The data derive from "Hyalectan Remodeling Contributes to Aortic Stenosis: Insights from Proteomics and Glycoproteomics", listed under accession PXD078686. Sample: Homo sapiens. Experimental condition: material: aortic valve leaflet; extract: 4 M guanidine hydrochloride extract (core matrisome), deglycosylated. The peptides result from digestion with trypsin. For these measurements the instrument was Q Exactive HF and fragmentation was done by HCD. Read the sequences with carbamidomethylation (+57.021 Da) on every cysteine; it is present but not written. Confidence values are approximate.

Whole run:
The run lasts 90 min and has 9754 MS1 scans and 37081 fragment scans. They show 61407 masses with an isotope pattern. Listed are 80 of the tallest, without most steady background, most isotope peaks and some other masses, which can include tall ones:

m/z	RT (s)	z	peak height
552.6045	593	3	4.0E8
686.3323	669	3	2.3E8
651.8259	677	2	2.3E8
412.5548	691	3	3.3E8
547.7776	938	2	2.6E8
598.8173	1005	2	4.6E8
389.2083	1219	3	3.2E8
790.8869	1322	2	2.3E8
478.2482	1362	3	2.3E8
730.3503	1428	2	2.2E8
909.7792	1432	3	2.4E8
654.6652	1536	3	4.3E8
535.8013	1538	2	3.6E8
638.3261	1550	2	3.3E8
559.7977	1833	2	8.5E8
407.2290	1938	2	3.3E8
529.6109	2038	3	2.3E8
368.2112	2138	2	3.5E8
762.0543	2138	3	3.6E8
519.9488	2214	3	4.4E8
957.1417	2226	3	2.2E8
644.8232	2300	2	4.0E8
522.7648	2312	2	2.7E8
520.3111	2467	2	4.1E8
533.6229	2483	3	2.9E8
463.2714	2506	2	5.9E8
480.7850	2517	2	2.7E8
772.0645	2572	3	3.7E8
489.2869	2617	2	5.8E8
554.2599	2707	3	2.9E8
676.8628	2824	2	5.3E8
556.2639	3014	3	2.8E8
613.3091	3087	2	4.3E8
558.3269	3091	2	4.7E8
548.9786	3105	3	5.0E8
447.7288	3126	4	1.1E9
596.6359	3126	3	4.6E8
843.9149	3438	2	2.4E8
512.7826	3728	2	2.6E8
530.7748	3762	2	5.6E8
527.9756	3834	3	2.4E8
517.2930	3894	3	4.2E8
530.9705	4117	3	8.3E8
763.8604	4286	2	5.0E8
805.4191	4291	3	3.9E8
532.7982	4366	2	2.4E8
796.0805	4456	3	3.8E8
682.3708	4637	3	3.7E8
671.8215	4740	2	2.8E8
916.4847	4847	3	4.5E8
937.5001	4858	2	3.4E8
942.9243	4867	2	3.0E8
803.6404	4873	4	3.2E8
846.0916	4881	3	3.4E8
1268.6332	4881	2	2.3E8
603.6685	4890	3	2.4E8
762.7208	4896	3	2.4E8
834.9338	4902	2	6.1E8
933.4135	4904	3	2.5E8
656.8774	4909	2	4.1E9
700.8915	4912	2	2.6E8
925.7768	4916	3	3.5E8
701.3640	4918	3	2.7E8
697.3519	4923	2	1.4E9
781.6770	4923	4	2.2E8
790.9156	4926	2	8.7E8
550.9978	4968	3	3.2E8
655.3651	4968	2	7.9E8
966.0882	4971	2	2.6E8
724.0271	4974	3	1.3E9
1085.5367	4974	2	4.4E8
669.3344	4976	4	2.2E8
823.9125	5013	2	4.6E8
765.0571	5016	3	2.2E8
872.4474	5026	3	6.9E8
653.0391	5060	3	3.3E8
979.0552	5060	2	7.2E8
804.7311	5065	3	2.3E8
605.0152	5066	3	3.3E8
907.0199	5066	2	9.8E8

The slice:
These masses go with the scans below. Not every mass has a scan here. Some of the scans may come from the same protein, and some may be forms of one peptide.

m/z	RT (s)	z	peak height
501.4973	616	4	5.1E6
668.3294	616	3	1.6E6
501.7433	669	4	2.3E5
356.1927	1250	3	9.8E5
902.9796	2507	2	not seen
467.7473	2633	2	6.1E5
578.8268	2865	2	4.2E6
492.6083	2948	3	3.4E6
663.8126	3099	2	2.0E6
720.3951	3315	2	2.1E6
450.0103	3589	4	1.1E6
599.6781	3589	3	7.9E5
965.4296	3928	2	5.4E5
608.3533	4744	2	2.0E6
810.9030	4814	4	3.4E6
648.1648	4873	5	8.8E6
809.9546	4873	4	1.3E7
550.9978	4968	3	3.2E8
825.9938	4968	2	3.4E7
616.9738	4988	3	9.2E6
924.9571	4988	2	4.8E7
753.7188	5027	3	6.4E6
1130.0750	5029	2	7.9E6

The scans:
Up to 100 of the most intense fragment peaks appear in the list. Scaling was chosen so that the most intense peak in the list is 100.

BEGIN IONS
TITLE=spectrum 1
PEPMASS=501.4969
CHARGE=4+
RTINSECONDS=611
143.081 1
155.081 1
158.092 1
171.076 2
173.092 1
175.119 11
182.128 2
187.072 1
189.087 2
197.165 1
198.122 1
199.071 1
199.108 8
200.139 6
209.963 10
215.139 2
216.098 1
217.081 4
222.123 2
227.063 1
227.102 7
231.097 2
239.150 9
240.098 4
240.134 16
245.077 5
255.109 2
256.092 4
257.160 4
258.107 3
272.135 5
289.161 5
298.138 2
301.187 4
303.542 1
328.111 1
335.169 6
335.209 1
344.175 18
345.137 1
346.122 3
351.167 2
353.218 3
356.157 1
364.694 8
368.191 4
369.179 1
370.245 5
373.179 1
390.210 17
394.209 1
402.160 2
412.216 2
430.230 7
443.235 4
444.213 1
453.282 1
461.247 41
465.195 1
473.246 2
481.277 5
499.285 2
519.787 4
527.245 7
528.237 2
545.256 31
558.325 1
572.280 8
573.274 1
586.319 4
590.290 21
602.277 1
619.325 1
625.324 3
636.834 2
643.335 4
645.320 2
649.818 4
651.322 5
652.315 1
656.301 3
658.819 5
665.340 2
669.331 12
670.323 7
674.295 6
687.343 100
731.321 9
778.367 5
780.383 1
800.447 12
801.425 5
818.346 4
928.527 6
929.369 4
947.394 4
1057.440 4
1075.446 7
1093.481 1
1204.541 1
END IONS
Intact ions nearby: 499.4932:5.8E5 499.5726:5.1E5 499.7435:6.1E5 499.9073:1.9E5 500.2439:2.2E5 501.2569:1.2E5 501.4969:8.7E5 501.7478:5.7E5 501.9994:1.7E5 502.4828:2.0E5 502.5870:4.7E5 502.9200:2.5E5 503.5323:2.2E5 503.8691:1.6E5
Interpreted peaks: y_6 687.343, y_4 461.247, b_5 545.256, y_5 590.290, y_6++ 344.175, y_3 390.210, y_6-H2O 669.331, y_1 175.119, b_7 731.321, int. PE-CO 199.108, b_16+++ 572.280, b_10 1075.446, int. PE 227.102, b_5-H2O 527.245, b_4 430.230, y_8 928.527, y_6-H2O++ 335.169, b_2 200.139, b_6 674.295, int. QKI 370.245, b_12++ 658.819, y_2 289.161, int. ED 245.077, y_2-NH3 272.135, y_14-H2O++ 778.367, b_10-H2O 1057.440, int. QK 257.160, b_9 947.394, y_9-H2O++ 519.787, y_4-H2O 443.235, b_8 818.346, int. SE 217.081, b_3 301.187, int. EQ-H2O 240.098, b_12-H2O++ 649.818, int. EQ 258.107, int. TED 346.122, b_4-H2O 412.216, y_4-H2O++ 222.123, y_12++ 665.340, int. SE-CO 189.087, int. GSEQ 402.160, int. TE 231.097, y_11++ 636.834, int. PEA 298.138, int. EQKI 499.285, b_2-H2O 182.128, int. SE-H2O 199.071, int. AT 173.092, y_1-NH3 158.092, int. EG 187.072, b_11++ 602.277, y_3-NH3 373.179, b_9-H2O++ 465.195, int. TED-H2O 328.111, int. AT-H2O 155.081, int. TN 216.098
Shortlist: {"KATEDEGSEQKIPEATNR": 0.99}
Protein: Antithrombin-III (SERPINC1, P01008)

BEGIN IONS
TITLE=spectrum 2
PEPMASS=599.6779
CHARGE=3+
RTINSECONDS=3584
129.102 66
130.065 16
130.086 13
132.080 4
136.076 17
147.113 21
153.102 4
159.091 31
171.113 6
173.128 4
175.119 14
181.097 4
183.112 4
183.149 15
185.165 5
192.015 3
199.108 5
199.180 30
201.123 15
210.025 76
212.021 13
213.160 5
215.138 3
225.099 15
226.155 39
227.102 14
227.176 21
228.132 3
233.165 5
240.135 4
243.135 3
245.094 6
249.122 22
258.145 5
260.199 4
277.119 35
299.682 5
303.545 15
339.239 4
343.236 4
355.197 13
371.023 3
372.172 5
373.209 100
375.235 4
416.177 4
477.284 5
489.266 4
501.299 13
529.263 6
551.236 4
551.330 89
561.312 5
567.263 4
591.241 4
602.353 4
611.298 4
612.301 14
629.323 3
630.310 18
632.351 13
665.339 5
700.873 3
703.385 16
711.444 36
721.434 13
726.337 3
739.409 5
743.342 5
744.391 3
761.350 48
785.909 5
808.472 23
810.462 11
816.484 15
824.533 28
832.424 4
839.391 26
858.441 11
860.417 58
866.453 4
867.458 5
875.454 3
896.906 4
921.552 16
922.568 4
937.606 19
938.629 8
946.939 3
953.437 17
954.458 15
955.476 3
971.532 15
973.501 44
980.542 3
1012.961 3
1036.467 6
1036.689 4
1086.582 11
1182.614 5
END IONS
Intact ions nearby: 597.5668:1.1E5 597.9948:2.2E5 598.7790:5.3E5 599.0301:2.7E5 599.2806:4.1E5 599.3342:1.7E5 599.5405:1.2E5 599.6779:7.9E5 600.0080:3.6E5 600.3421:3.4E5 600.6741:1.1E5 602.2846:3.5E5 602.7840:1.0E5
Interpreted peaks: y_3 373.209, y_1-H2O 129.102, b_8 860.417, b_7 761.350, b_9 973.501, y_6 711.444, y_7 824.533, y_1 147.113, y_8 937.606, b_6 630.310, b_6-H2O 612.301, y_4 501.299, y_1-NH3 130.086, y_3-H2O 355.197, b_10 1086.582, b_5 529.263, y_5++ 299.682, y_2-H2O 258.145, b_7-H2O++ 372.172, b_7-H2O 743.342, b_4 416.177, int. LPK 339.239, a_8 832.424, y_9 1036.689
Shortlist: {"KGDDITMVLILPKPEK": 0.99}
Protein: Antithrombin-III (SERPINC1, P01008)

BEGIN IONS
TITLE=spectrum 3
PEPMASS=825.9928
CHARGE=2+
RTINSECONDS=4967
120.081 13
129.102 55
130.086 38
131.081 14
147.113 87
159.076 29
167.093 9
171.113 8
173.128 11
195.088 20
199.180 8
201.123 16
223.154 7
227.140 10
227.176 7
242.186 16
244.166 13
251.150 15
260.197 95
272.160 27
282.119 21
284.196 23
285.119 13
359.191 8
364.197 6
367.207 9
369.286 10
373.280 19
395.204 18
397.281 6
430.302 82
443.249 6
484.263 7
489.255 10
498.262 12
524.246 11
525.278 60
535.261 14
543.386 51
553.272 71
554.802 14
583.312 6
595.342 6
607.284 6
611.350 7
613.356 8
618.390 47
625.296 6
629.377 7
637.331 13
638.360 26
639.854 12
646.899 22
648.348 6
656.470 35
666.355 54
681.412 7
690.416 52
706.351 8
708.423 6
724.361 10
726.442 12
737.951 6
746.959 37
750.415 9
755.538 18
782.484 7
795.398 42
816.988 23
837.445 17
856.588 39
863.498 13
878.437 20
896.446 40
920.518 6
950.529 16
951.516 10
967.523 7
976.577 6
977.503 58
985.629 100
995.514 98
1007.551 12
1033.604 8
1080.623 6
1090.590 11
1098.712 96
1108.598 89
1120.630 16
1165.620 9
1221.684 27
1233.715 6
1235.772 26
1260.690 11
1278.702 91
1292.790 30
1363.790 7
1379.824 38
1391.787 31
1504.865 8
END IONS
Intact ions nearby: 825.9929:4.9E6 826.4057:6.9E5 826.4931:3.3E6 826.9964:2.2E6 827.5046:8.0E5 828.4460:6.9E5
Interpreted peaks: y_9 985.629, b_10 995.514, y_10 1098.712, y_2 260.197, b_13 1278.702, b_11 1108.598, y_1 147.113, y_4 430.302, b_6 553.272, a_6 525.278, b_10-H2O 977.503, y_1-H2O 129.102, b_7 666.355, y_13++ 690.416, y_5 543.386, y_11++ 618.390, b_8 795.398, b_9 896.446, y_8 856.588, y_1-NH3 130.086, y_13 1379.824, y_14++ 746.959, y_6 656.470, b_14 1391.787, y_12 1292.790, b_2 159.076, b_3 272.160, b_12 1221.684, a_7 638.360, y_11 1235.772, int. ILG 284.196, p-H2O++ 816.988, y_12++ 646.899, int. SGH 282.119, b_9-H2O 878.437, int. GH 195.088, y_3 373.280, int. LSGH 395.204, y_7 755.538, y_2-H2O 242.186, int. LS 201.123, int. HL 251.150, b_11++ 554.802, a_2 131.081, b_6-H2O 535.261, a_3 244.166, b_13++ 639.854, b_10++ 498.262, int. LS-CO 173.128, b_11-H2O 1090.590, b_13-H2O 1260.690, b_10-H2O++ 489.255, int. GH-CO 167.093, b_4 359.191, int. IL-CO 199.180, int. LG 171.113, b_15 1504.865, y_13-H2O++ 681.412, b_12++ 611.350, int. IL 227.176, int. HL-CO 223.154, a_10 967.523, a_14 1363.790, y_14-H2O++ 737.951, b_7-H2O 648.348, int. ILGL 397.281, int. LETV 443.249
Shortlist: {"SALSGHLETVILGLLK": 0.99}
Protein: Annexin A2 (ANXA2, P07355) (or a close relative)

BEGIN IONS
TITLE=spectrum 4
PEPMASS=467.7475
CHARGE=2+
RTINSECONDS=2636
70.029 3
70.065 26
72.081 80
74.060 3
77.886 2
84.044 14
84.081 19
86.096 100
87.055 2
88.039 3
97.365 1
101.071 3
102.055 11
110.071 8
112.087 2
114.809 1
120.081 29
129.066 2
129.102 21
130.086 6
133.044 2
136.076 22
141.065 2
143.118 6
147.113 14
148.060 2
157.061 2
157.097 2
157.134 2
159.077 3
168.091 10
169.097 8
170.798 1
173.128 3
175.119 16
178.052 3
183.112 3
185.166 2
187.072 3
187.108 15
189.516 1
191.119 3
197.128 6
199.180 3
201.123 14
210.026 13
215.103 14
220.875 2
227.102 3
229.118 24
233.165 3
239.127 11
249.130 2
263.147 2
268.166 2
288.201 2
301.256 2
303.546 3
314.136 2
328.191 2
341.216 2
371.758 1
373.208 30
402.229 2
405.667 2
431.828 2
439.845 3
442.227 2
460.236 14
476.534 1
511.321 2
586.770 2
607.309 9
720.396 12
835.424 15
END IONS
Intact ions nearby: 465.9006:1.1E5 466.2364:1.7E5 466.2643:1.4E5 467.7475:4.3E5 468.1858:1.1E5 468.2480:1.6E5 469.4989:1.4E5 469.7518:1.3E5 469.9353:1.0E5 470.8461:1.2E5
Interpreted peaks: L/I immonium 86.096, V immonium 72.081, y_3 373.208, F immonium 120.081, P immonium 70.065, int. DL 229.118, y_1-H2O 129.102, K-NH3 immonium 84.081, a_2 187.108, y_7 835.424, int. DL-CO 201.123, y_1 147.113, y_4 460.236, E-H2O immonium 84.044, b_2 215.103, y_6 720.396, E immonium 102.055, y_5 607.309, y_1-NH3 130.086, int. PE 227.102, D immonium 88.039, b_3 328.191, y_4-H2O 442.227, int. SPE 314.136
Shortlist: {"VDLFSPEK": 0.99}
Protein: Antithrombin-III (SERPINC1, P01008)

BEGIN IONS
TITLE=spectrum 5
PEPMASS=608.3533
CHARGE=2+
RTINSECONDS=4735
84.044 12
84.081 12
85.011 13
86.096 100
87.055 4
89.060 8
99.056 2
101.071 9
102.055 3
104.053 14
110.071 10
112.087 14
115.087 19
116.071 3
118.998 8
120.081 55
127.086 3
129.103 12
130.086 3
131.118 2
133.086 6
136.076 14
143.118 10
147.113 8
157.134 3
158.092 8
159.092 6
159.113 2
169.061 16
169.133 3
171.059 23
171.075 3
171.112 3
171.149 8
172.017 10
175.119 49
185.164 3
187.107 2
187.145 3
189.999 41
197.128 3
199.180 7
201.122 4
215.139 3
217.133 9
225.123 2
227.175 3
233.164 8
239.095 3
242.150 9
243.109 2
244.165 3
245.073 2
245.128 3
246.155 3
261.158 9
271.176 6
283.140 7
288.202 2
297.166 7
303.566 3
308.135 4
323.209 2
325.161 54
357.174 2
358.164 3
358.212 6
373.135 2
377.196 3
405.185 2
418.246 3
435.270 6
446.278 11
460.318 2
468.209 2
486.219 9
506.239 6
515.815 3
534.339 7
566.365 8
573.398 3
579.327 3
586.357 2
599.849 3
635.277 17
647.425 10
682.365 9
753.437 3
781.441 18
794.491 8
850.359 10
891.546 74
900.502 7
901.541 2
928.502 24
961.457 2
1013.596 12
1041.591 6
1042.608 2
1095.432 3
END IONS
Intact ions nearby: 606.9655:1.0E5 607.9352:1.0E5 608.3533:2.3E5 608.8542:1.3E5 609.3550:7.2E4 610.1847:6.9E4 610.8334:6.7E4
Interpreted peaks: L/I immonium 86.096, y_7 891.546, F immonium 120.081, b_3 325.161, y_1 175.119, b_8 928.502, b_7 781.441, b_2 169.061, R-NH3 immonium 112.087, a_9 1013.596, y_7++ 446.278, y_5 647.425, int. PF-CO 217.133, b_6 682.365, int. FL 261.158, y_1-NH3 158.092, int. FL-CO 233.164, y_6 794.491, y_4 534.339, a_3 297.166, y_2-NH3 271.176, b_9 1041.591, y_3 435.270, int. PFL 358.212, b_3-NH3 308.135, y_8-NH3++ 515.815, a_7 753.437, int. PF 245.128, y_3-NH3 418.246, b_4-NH3 405.185, y_2 288.202
Shortlist: {"AN(-nh3)RPFLVFIR": 0.65}
Protein: Antithrombin-III (SERPINC1, P01008), if the peptide is right

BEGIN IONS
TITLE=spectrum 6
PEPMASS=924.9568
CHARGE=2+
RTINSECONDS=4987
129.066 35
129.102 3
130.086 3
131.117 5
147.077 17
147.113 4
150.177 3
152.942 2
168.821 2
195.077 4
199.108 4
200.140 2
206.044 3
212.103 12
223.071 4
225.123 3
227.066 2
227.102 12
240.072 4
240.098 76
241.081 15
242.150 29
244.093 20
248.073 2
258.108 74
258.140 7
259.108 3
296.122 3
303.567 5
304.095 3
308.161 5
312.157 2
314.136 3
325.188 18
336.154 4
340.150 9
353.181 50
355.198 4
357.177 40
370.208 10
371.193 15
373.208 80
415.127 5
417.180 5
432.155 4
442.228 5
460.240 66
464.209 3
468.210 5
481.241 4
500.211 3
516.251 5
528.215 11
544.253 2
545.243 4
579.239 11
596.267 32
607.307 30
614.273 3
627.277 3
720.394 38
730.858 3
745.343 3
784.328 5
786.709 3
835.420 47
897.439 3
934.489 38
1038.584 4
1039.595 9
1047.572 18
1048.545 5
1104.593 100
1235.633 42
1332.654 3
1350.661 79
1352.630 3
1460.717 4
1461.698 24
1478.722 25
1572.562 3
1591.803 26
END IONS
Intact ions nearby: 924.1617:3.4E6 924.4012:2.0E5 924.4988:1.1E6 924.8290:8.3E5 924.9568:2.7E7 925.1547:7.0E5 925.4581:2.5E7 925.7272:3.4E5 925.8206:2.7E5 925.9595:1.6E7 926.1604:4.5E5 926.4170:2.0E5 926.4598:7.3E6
Relative to scan 4, this peptide measures about 914.42 Da heavier. Recurring here: that scan's y_1, y_3, y_4, y_5, y_6 and y_7.
Interpreted peaks: y_10 1104.593, y_3 373.208, y_12 1350.661, b_2-H2O 240.098, b_2 258.108, y_4 460.240, b_3-H2O 353.181, y_7 835.420, y_11 1235.633, int. LQD 357.177, y_6 720.394, y_8 934.489, b_5-H2O 596.267, y_5 607.307, int. QL 242.150, y_14 1591.803, y_13 1478.722, y_13-NH3 1461.698, int. QD 244.093, y_9 1047.572, b_2-NH3 241.081, b_3 371.193, int. PE 227.102, int. QLQ 370.208, y_4-H2O 442.228, b_7-H2O 784.328, int. DMGL 417.180, y_1 147.113, y_3-H2O 355.198, int. PE-CO 199.108, b_4-H2O 481.241, y_13-H2O 1460.717, int. QDMG 432.155, int. DMG 304.095, int. SPE 314.136, y_13-H2O++ 730.858, y_12-H2O 1332.654, int. SPE-H2O 296.122, b_5 614.273, y_1-NH3 130.086, y_1-H2O 129.102
Shortlist: {"EQLQDMGLVDLFSPEK": 0.99}
Protein: Antithrombin-III (SERPINC1, P01008)

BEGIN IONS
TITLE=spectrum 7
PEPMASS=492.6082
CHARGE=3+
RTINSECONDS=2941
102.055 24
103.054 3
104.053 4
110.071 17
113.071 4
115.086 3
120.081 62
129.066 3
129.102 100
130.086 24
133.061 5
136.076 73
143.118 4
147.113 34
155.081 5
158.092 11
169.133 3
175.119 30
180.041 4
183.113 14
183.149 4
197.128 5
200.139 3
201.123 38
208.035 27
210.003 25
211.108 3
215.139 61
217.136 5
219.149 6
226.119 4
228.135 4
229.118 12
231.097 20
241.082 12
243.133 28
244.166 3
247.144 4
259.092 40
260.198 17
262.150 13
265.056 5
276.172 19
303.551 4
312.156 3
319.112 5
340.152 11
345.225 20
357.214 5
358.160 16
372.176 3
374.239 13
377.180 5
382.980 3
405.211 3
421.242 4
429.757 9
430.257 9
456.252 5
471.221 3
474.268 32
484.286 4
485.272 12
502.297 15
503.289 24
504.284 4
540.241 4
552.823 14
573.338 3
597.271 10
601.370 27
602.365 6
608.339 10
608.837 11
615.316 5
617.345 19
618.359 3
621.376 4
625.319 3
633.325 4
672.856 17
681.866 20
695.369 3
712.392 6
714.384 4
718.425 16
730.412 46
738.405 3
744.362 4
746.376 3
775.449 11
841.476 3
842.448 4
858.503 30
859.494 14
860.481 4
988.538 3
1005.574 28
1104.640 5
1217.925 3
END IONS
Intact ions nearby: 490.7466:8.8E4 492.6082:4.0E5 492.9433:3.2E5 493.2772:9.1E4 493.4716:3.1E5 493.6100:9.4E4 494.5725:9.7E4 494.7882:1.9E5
Interpreted peaks: y_1-H2O 129.102, F immonium 120.081, a_2 215.139, y_6 730.412, int. EE 259.092, int. EV-CO 201.123, y_1 147.113, y_7 858.503, y_8 1005.574, b_2 243.133, y_5 601.370, E immonium 102.055, y_8++ 503.289, y_1-NH3 130.086, y_11++ 681.866, int. EE-CO 231.097, y_10++ 617.345, int. FK 276.172, y_2 260.198, y_11-H2O++ 672.856, int. EEV 358.160, y_4 502.297, y_9++ 552.823, y_3 374.239, y_4-NH3 485.272, int. EV 229.118, int. EE-H2O 241.082, int. EEV-H2O 340.152, y_10-NH3++ 608.837, y_10-H2O++ 608.339, y_7++ isotope 430.257, y_7++ 429.757, y_6-H2O 712.392, int. VF-CO 219.149, y_9 1104.640, y_3-NH3 357.214, int. EVFK 504.284, y_7-NH3++ 421.242, int. VF 247.144, y_4-H2O 484.286, int. VQ 228.135, int. VQ-CO 200.139, y_8-NH3 988.538, int. FKE 405.211, y_7-NH3 841.476, p++ 738.405, b_3 372.176, int. EV-H2O 211.108, int. EVQN 471.221
Shortlist: {"IEEVFKEVQNLK": 0.99}
Protein: Fibroleukin (FGL2, Q14314)

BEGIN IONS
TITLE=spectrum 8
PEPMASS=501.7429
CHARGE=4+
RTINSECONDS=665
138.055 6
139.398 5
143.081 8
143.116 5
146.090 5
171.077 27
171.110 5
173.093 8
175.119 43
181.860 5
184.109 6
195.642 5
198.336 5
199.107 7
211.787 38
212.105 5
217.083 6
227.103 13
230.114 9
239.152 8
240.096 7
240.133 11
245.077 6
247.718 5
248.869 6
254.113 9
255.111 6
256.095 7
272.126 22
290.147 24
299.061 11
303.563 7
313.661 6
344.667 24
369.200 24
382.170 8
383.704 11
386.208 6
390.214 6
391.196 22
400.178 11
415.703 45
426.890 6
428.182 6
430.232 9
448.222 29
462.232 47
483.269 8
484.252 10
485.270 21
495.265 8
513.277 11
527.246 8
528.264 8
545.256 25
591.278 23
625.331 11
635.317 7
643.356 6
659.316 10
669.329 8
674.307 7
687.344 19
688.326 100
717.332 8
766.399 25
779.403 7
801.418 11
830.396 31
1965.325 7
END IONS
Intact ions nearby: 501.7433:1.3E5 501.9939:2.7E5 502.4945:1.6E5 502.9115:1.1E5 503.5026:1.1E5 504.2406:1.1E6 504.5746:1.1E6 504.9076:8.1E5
Compared with scan 1, this peptide measures about 0.98 Da heavier. Shared peaks include that scan's b_4, b_5, b_6 and y_1. Shifted by that mass: scan 1's y_2 to 290.147, y_3 to 391.196, y_4 to 462.232, y_5 to 591.278, y_6 to 688.326.
Interpreted peaks: y_6 688.326, y_4 462.232, y_1 175.119, b_5 545.256, y_2 290.147, y_6++ 344.667, y_5 591.278, y_3 391.196, y_7 801.418, b_4 430.232, b_5-H2O 527.246, b_6 674.307, int. EQK 386.208
Shortlist: {"KATEDEGSEQKIPEATN(deam)R": 0.99}
Protein: Antithrombin-III (SERPINC1, P01008)

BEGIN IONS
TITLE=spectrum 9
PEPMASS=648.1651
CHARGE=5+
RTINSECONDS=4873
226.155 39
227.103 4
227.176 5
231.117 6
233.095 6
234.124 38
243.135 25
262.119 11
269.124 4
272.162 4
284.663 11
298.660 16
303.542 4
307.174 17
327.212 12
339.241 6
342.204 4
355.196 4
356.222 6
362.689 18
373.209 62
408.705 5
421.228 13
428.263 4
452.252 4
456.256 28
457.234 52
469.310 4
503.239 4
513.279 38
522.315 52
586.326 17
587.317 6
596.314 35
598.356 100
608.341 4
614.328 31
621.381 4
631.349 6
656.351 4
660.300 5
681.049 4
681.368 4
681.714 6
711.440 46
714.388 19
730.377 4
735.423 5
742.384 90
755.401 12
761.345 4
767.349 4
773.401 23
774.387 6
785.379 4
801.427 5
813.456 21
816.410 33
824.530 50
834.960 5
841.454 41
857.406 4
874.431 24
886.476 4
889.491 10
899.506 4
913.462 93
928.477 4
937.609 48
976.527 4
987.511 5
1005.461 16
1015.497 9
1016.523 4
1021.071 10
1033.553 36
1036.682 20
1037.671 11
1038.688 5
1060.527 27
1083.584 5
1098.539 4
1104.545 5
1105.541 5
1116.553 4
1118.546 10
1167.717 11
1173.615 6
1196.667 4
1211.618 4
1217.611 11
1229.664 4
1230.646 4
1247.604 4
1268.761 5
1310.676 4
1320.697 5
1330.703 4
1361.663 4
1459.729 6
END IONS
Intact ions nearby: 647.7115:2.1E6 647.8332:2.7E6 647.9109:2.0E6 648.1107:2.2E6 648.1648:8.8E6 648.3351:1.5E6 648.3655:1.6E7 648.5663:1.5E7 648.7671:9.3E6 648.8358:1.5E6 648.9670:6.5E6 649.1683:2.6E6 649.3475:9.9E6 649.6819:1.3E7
Relative to scan 2, this peptide measures about 1439.78 Da heavier. Recurring here: that scan's y_3, y_6, y_7, y_8 and y_9.
Interpreted peaks: y_5 598.356, b_7 742.384, y_3 373.209, y_7 824.530, y_8 937.609, y_6 711.440, b_8 841.454, int. PK 226.155, b_5 513.279, b_6-H2O 596.314, b_6 614.328, b_4 456.256, int. LE 243.135, b_15++ 813.456, y_9 1036.682, a_7 714.388, b_7-H2O++ 362.689, b_6-H2O++ 298.660, b_8++ 421.228, b_3 327.212, y_10 1167.717, y_18++ 1021.071, y_6++ 356.222, int. TM 233.095, int. MV 231.117, int. LPK 339.241, y_11 1268.761, y_15++ 834.960, int. LI 227.176, int. PFKGDD 660.300, b_10 1083.584, b_18-NH3++ 976.527, y_18+++ 681.049, a_4 428.263, y_3-H2O 355.196, y_8++ 469.310, int. PKPE 452.252, int. PE 227.103, int. VLE 342.204, b_11 1196.667, b_17++ 928.477
Shortlist: {"RVAEGTQVLELPFKGDDITMVLILPKPEK": 0.99}
Protein: Antithrombin-III (SERPINC1, P01008)

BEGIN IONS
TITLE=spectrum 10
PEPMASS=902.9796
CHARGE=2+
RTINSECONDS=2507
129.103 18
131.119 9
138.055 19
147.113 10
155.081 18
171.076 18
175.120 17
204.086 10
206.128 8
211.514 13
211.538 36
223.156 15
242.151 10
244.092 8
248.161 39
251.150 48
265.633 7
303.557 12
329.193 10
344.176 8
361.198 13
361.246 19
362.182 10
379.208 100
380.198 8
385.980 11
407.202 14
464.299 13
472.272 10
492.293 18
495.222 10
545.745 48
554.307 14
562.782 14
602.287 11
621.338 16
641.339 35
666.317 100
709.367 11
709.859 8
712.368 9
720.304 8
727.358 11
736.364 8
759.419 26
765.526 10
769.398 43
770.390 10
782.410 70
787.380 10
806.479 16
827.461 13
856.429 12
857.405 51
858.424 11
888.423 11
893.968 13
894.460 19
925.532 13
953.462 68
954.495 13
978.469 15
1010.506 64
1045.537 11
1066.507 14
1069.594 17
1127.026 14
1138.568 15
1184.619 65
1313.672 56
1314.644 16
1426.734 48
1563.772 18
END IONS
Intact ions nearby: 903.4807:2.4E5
Interpreted peaks: b_11++ 666.317, b_3 379.208, y_13++ 782.410, y_10 1184.619, y_11 1313.672, y_12 1426.734, int. HL 251.150, y_2 248.161, y_3 361.246, p-NH3++ 894.460, b_4 492.293, y_1-H2O 129.103, y_9 1069.594, b_5 621.338, int. HL-CO 223.156, y_7 827.461, a_4 464.299, p-H2O++ 893.968, b_3-H2O 361.198, b_3-NH3 362.182, y_1 147.113, int. HLEN(deam) 495.222, b_13-H2O++ 770.390, b_2 242.151, b_6 736.364
Shortlist: {"LQHLEN(deam)ELTHDIITK": 0.99}
Protein: Alpha-1-antitrypsin (SERPINA1, P01009)

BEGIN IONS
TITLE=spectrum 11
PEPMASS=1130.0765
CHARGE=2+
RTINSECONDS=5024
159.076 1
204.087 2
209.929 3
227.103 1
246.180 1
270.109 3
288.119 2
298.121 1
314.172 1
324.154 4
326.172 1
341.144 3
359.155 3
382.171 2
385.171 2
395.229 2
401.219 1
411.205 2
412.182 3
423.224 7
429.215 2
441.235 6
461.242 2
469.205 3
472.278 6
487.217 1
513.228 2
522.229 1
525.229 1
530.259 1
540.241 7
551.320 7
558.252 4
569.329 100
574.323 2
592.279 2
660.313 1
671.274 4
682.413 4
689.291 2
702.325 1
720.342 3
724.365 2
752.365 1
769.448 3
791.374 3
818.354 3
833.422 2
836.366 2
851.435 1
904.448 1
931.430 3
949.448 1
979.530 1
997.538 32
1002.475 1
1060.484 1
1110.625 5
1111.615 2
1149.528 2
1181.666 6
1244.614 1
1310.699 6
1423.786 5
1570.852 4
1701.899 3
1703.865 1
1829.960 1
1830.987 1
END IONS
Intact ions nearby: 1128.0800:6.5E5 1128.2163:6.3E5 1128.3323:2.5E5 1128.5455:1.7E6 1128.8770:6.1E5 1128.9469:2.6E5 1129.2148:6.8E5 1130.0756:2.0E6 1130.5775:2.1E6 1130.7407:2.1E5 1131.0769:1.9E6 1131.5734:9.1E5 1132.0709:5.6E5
Interpreted peaks: y_5 569.329, y_9 997.538, b_7-H2O 540.241, int. PPEV 423.224, y_5-H2O 551.320, y_4 472.278, y_11 1181.666, y_12 1310.699, y_13 1423.786, y_10 1110.625, b_8-H2O 671.274, b_7 558.252, y_14 1570.852, y_6 682.413, int. PPE 324.154, b_5-H2O 412.182, b_9-H2O 818.354, b_3-H2O 270.109, y_7 769.448, y_15 1701.899, b_4-H2O 341.144, b_4 359.155, b_6-H2O 469.205, b_10-H2O 931.430, b_8 689.291, int. FLEA 461.242, int. IPMS 429.215, b_9 836.366, b_12 1149.528, int. SIPP 395.229, b_3 288.119, y_17 1829.960, int. LEA 314.172, b_10 949.448, y_9-H2O 979.530, int. PEV 326.172, int. PE 227.103, b_13-H2O 1244.614, b_6 487.217, a_7 530.259, b_2 159.076, b_11-H2O 1060.484, y_2 246.180
Shortlist: {"GTEAAGAMFLEAIPMSIPPEVK": 0.99}
Protein: Alpha-1-antitrypsin (SERPINA1, P01009)

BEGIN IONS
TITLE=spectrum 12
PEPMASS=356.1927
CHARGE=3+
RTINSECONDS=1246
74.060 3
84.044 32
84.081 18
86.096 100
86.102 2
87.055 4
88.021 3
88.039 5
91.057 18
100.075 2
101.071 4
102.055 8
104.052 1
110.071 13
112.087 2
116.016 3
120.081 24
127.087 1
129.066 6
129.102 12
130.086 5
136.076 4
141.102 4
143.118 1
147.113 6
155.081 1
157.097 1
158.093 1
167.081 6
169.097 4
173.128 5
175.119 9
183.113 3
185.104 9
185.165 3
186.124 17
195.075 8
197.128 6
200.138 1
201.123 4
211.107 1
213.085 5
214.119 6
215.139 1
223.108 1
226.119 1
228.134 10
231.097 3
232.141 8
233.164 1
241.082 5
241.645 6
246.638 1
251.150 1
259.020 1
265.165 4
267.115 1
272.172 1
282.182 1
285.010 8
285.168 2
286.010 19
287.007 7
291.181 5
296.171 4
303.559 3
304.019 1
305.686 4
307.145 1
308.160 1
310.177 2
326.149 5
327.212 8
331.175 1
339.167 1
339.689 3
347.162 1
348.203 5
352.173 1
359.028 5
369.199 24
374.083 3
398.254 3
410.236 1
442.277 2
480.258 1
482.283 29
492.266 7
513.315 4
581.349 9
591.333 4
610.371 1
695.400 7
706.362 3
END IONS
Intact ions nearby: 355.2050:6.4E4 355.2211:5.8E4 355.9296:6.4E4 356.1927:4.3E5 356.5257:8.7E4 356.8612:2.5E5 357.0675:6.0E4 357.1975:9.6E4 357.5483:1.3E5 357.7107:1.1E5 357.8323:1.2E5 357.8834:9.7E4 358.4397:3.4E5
Interpreted peaks: L/I immonium 86.096, E-H2O immonium 84.044, y_4 482.283, y_3 369.199, int. NV-CO 186.124, H immonium 110.071, int. IN 228.134, y_1 175.119, y_3++ 185.104, y_5 581.349, a_1 102.055, y_2 232.141, y_6 695.400, y_4++ 241.645, int. NV 214.119, y_5++ 291.181, b_2-H2O 241.082, y_6++ 348.203, N immonium 87.055, y_6-NH3++ 339.689, a_2 231.097, R-NH3 immonium 112.087, int. LH 251.150, int. IN-CO 200.138, y_3-NH3 352.173, y_1-NH3 158.093
Shortlist: {"EEINVLHGR": 0.99}
Protein: Fibroleukin (FGL2, Q14314)

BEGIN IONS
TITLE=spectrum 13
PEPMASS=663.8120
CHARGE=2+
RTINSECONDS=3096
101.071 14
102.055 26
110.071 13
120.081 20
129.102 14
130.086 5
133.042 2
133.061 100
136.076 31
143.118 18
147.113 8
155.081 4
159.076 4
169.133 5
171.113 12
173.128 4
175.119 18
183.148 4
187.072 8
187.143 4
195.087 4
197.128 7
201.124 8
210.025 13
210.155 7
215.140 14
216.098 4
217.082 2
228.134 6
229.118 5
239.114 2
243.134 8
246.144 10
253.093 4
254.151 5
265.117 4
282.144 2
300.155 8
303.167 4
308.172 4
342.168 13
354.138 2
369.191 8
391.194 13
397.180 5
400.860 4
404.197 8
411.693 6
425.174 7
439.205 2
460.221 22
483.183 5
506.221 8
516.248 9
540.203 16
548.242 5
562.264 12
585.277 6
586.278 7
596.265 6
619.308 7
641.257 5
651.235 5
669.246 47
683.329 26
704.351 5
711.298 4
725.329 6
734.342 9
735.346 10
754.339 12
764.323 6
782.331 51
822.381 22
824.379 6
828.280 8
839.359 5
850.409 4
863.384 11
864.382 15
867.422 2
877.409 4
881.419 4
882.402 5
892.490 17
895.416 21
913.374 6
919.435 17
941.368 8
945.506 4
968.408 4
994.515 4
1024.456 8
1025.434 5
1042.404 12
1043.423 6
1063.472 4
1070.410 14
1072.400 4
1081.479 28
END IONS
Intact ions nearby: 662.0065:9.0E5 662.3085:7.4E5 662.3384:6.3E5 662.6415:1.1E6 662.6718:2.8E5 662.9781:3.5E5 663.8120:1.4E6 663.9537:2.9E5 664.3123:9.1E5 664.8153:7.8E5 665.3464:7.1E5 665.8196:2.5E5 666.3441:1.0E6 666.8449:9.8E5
Interpreted peaks: y_1 133.061, b_7 782.331, b_6 669.246, b_10 1081.479, E immonium 102.055, b_8 895.416, b_5 540.203, H immonium 110.071, y_10-NH3++ 562.264, a_7 754.339, y_2 246.144, int. LEG 300.155, b_9 1024.456, b_2 187.072, b_4 425.174, b_7-H2O 764.323, y_2-H2O 228.134, int. THDE 483.183, b_6-H2O 651.235, y_2-NH3 229.118, a_4 397.180, b_8-H2O 877.409, b_10-H2O 1063.472, y_3 303.167, a_2 159.076, int. LEG-H2O 282.144, a_8 867.422, int. DTH 354.138, b_8-H2O++ 439.205
Shortlist: {"ADTHDEILEGLN": 0.99}
Protein: Alpha-1-antitrypsin (SERPINA1, P01009)

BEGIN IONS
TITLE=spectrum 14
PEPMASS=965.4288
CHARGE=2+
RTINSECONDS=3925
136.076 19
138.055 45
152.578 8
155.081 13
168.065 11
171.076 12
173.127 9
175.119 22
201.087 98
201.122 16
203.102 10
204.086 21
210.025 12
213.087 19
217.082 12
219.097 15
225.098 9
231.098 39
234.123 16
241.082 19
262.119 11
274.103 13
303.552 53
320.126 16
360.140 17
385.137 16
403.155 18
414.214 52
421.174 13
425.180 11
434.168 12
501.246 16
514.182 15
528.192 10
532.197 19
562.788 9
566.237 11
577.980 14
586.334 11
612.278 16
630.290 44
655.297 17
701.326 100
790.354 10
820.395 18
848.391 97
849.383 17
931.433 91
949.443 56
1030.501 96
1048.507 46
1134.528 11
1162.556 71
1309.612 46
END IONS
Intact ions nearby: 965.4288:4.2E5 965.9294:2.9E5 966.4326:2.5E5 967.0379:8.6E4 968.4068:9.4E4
Interpreted peaks: b_6 701.326, y_2-H2O 201.087, b_7 848.391, b_9-H2O 1030.501, b_8-H2O 931.433, b_10 1162.556, b_8 949.443, b_3 414.214, b_11 1309.612, b_9 1048.507, b_5 630.290, int. TE 231.098, int. TE-H2O 213.087, Y immonium 136.076, a_7 820.395, int. TEE 360.140, int. TV 201.122, b_4 501.246, int. FGD 320.126, b_5-H2O 612.278, int. NF-CO 234.123, y_2 219.097, int. FGDT 421.174, int. GDT 274.103, int. NFGD 434.168, int. SE 217.082, int. NF 262.119, int. HSEA 425.180, int. TE-CO 203.102, int. TV-CO 173.127, int. HS 225.098
Shortlist: {"LYHSEAFTVNFGDTEEA": 0.99}
Protein: Alpha-1-antitrypsin (SERPINA1, P01009)

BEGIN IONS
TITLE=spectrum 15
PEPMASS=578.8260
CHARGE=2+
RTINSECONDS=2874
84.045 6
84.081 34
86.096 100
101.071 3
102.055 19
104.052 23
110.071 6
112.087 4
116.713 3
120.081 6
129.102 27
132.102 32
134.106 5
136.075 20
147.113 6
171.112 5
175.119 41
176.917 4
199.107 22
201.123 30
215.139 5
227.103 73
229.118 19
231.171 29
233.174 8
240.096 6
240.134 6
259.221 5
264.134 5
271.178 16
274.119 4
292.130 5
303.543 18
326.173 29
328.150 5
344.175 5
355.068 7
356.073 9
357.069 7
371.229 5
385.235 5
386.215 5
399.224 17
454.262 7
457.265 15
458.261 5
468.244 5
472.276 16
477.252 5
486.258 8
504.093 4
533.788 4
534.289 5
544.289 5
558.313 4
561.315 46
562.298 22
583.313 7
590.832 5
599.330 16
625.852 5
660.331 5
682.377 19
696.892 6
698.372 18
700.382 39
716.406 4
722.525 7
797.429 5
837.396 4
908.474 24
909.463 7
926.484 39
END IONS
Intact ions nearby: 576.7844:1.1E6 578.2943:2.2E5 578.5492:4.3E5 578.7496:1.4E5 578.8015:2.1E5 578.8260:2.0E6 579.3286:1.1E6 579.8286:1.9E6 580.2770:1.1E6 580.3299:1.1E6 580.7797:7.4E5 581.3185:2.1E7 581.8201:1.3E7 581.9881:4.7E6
Interpreted peaks: L/I immonium 86.096, b_6 700.382, b_8 926.484, K-NH3 immonium 84.081, y_1 132.102, a_2 201.123, y_2 231.171, int. PEV 326.173, b_8-H2O 908.474, E immonium 102.055, b_2 229.118, b_6-H2O 682.377, b_7++ 399.224, int. KELT 472.276, y_4 457.265, b_4 486.258, b_8-NH3 909.463, E-H2O immonium 84.045, int. TPE 328.150, int. KEL 371.229, b_4-H2O 468.244, a_4 458.261, y_5 558.313
Shortlist: {"VEKELTPEVL": 0.99}
Protein: Antithrombin-III (SERPINC1, P01008)

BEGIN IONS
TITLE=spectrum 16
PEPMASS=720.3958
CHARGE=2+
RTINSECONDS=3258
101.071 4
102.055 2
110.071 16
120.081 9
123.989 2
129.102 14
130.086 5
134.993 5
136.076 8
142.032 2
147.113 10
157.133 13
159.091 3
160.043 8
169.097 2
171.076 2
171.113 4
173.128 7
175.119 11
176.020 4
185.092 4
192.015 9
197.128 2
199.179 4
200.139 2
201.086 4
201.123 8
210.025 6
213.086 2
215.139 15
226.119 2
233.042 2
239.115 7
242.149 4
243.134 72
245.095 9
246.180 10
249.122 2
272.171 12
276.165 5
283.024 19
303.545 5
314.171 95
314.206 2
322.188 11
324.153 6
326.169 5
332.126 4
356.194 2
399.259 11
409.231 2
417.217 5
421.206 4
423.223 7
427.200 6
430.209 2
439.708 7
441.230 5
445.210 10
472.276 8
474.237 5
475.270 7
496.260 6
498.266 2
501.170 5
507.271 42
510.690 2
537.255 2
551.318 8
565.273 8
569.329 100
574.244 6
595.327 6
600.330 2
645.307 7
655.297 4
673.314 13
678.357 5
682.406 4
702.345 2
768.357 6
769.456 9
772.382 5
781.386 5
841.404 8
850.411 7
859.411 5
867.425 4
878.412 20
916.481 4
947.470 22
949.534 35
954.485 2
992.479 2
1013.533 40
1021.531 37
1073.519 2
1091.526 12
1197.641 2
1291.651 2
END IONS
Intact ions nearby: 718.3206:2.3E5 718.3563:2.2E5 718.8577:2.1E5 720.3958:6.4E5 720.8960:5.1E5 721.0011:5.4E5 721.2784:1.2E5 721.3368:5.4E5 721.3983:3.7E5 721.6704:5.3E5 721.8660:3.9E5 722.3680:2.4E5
Relative to scan 11, the neutral mass is about 819.36 Da lighter. The peaks in common include scan 11's y_2, y_4 and y_5.
Interpreted peaks: y_5 569.329, b_3 314.171, b_2 243.134, y_9++ 507.271, y_9 1013.533, y_9-CH4SO 949.534, a_2 215.139, y_1-H2O 129.102, y_1 147.113, y_2 246.180, int. IPM(ox)S 445.210, int. PM(ox) 245.095, y_4 472.276, int. SI 201.123, y_5-H2O 551.318, int. PPEV 423.223, int. SI-CO 173.128, y_9-CH4SO++ 475.270, int. PPE 324.153, y_1-NH3 130.086, int. PEV 326.169, int. PM(ox)S 332.126, int. EA 201.086, y_8 916.481, E immonium 102.055, y_9-H2O++ 498.266
Shortlist: {"LEAIPM(ox)SIPPEVK": 0.98}
Protein: Alpha-1-antitrypsin (SERPINA1, P01009)

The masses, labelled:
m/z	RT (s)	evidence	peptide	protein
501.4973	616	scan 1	KATEDEGSEQKIPEATNR	SERPINC1
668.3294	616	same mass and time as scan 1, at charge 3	KATEDEGSEQKIPEATNR	SERPINC1
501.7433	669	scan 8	KATEDEGSEQKIPEATN(deam)R	SERPINC1
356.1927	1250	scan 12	EEINVLHGR	FGL2
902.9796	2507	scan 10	LQHLEN(deam)ELTHDIITK	SERPINA1
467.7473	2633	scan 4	VDLFSPEK	SERPINC1
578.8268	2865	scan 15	VEKELTPEVL	SERPINC1
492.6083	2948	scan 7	IEEVFKEVQNLK	FGL2
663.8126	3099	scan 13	ADTHDEILEGLN	SERPINA1
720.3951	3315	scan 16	LEAIPM(ox)SIPPEVK	SERPINA1
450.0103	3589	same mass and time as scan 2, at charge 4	KGDDITMVLILPKPEK	SERPINC1
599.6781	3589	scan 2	KGDDITMVLILPKPEK	SERPINC1
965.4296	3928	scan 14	LYHSEAFTVNFGDTEEA	SERPINA1
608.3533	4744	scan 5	AN(-nh3)RPFLVFIR (uncertain)	SERPINC1, if the peptide is right
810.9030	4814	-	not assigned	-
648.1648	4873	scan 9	RVAEGTQVLELPFKGDDITMVLILPKPEK	SERPINC1
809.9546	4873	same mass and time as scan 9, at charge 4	RVAEGTQVLELPFKGDDITMVLILPKPEK	SERPINC1
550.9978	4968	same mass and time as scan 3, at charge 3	SALSGHLETVILGLLK	ANXA2 (or a close relative)
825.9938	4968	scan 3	SALSGHLETVILGLLK	ANXA2 (or a close relative)
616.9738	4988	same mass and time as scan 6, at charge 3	EQLQDMGLVDLFSPEK	SERPINC1
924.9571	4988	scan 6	EQLQDMGLVDLFSPEK	SERPINC1
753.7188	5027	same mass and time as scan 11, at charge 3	GTEAAGAMFLEAIPMSIPPEVK	SERPINA1
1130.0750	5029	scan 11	GTEAAGAMFLEAIPMSIPPEVK	SERPINA1

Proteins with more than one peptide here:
- Scans 1, 2, 4, 6, 8, 9 and 15: 6 peptides of Antithrombin-III (SERPINC1, P01008). These scans cover residues 61-78, 294-322, 327-336 and 365-380 of its 464 residues. Scan 5 may belong here too.
- Scans 7 and 12: 2 peptides of Fibroleukin (FGL2, Q14314). These scans cover residues 75-86 and 149-157 of its 439 residues.
- Scans 10, 11, 13, 14 and 16: 5 peptides of Alpha-1-antitrypsin (SERPINA1, P01009). These scans cover residues 94-105, 161-177, 284-298 and 368-389 of its 418 residues.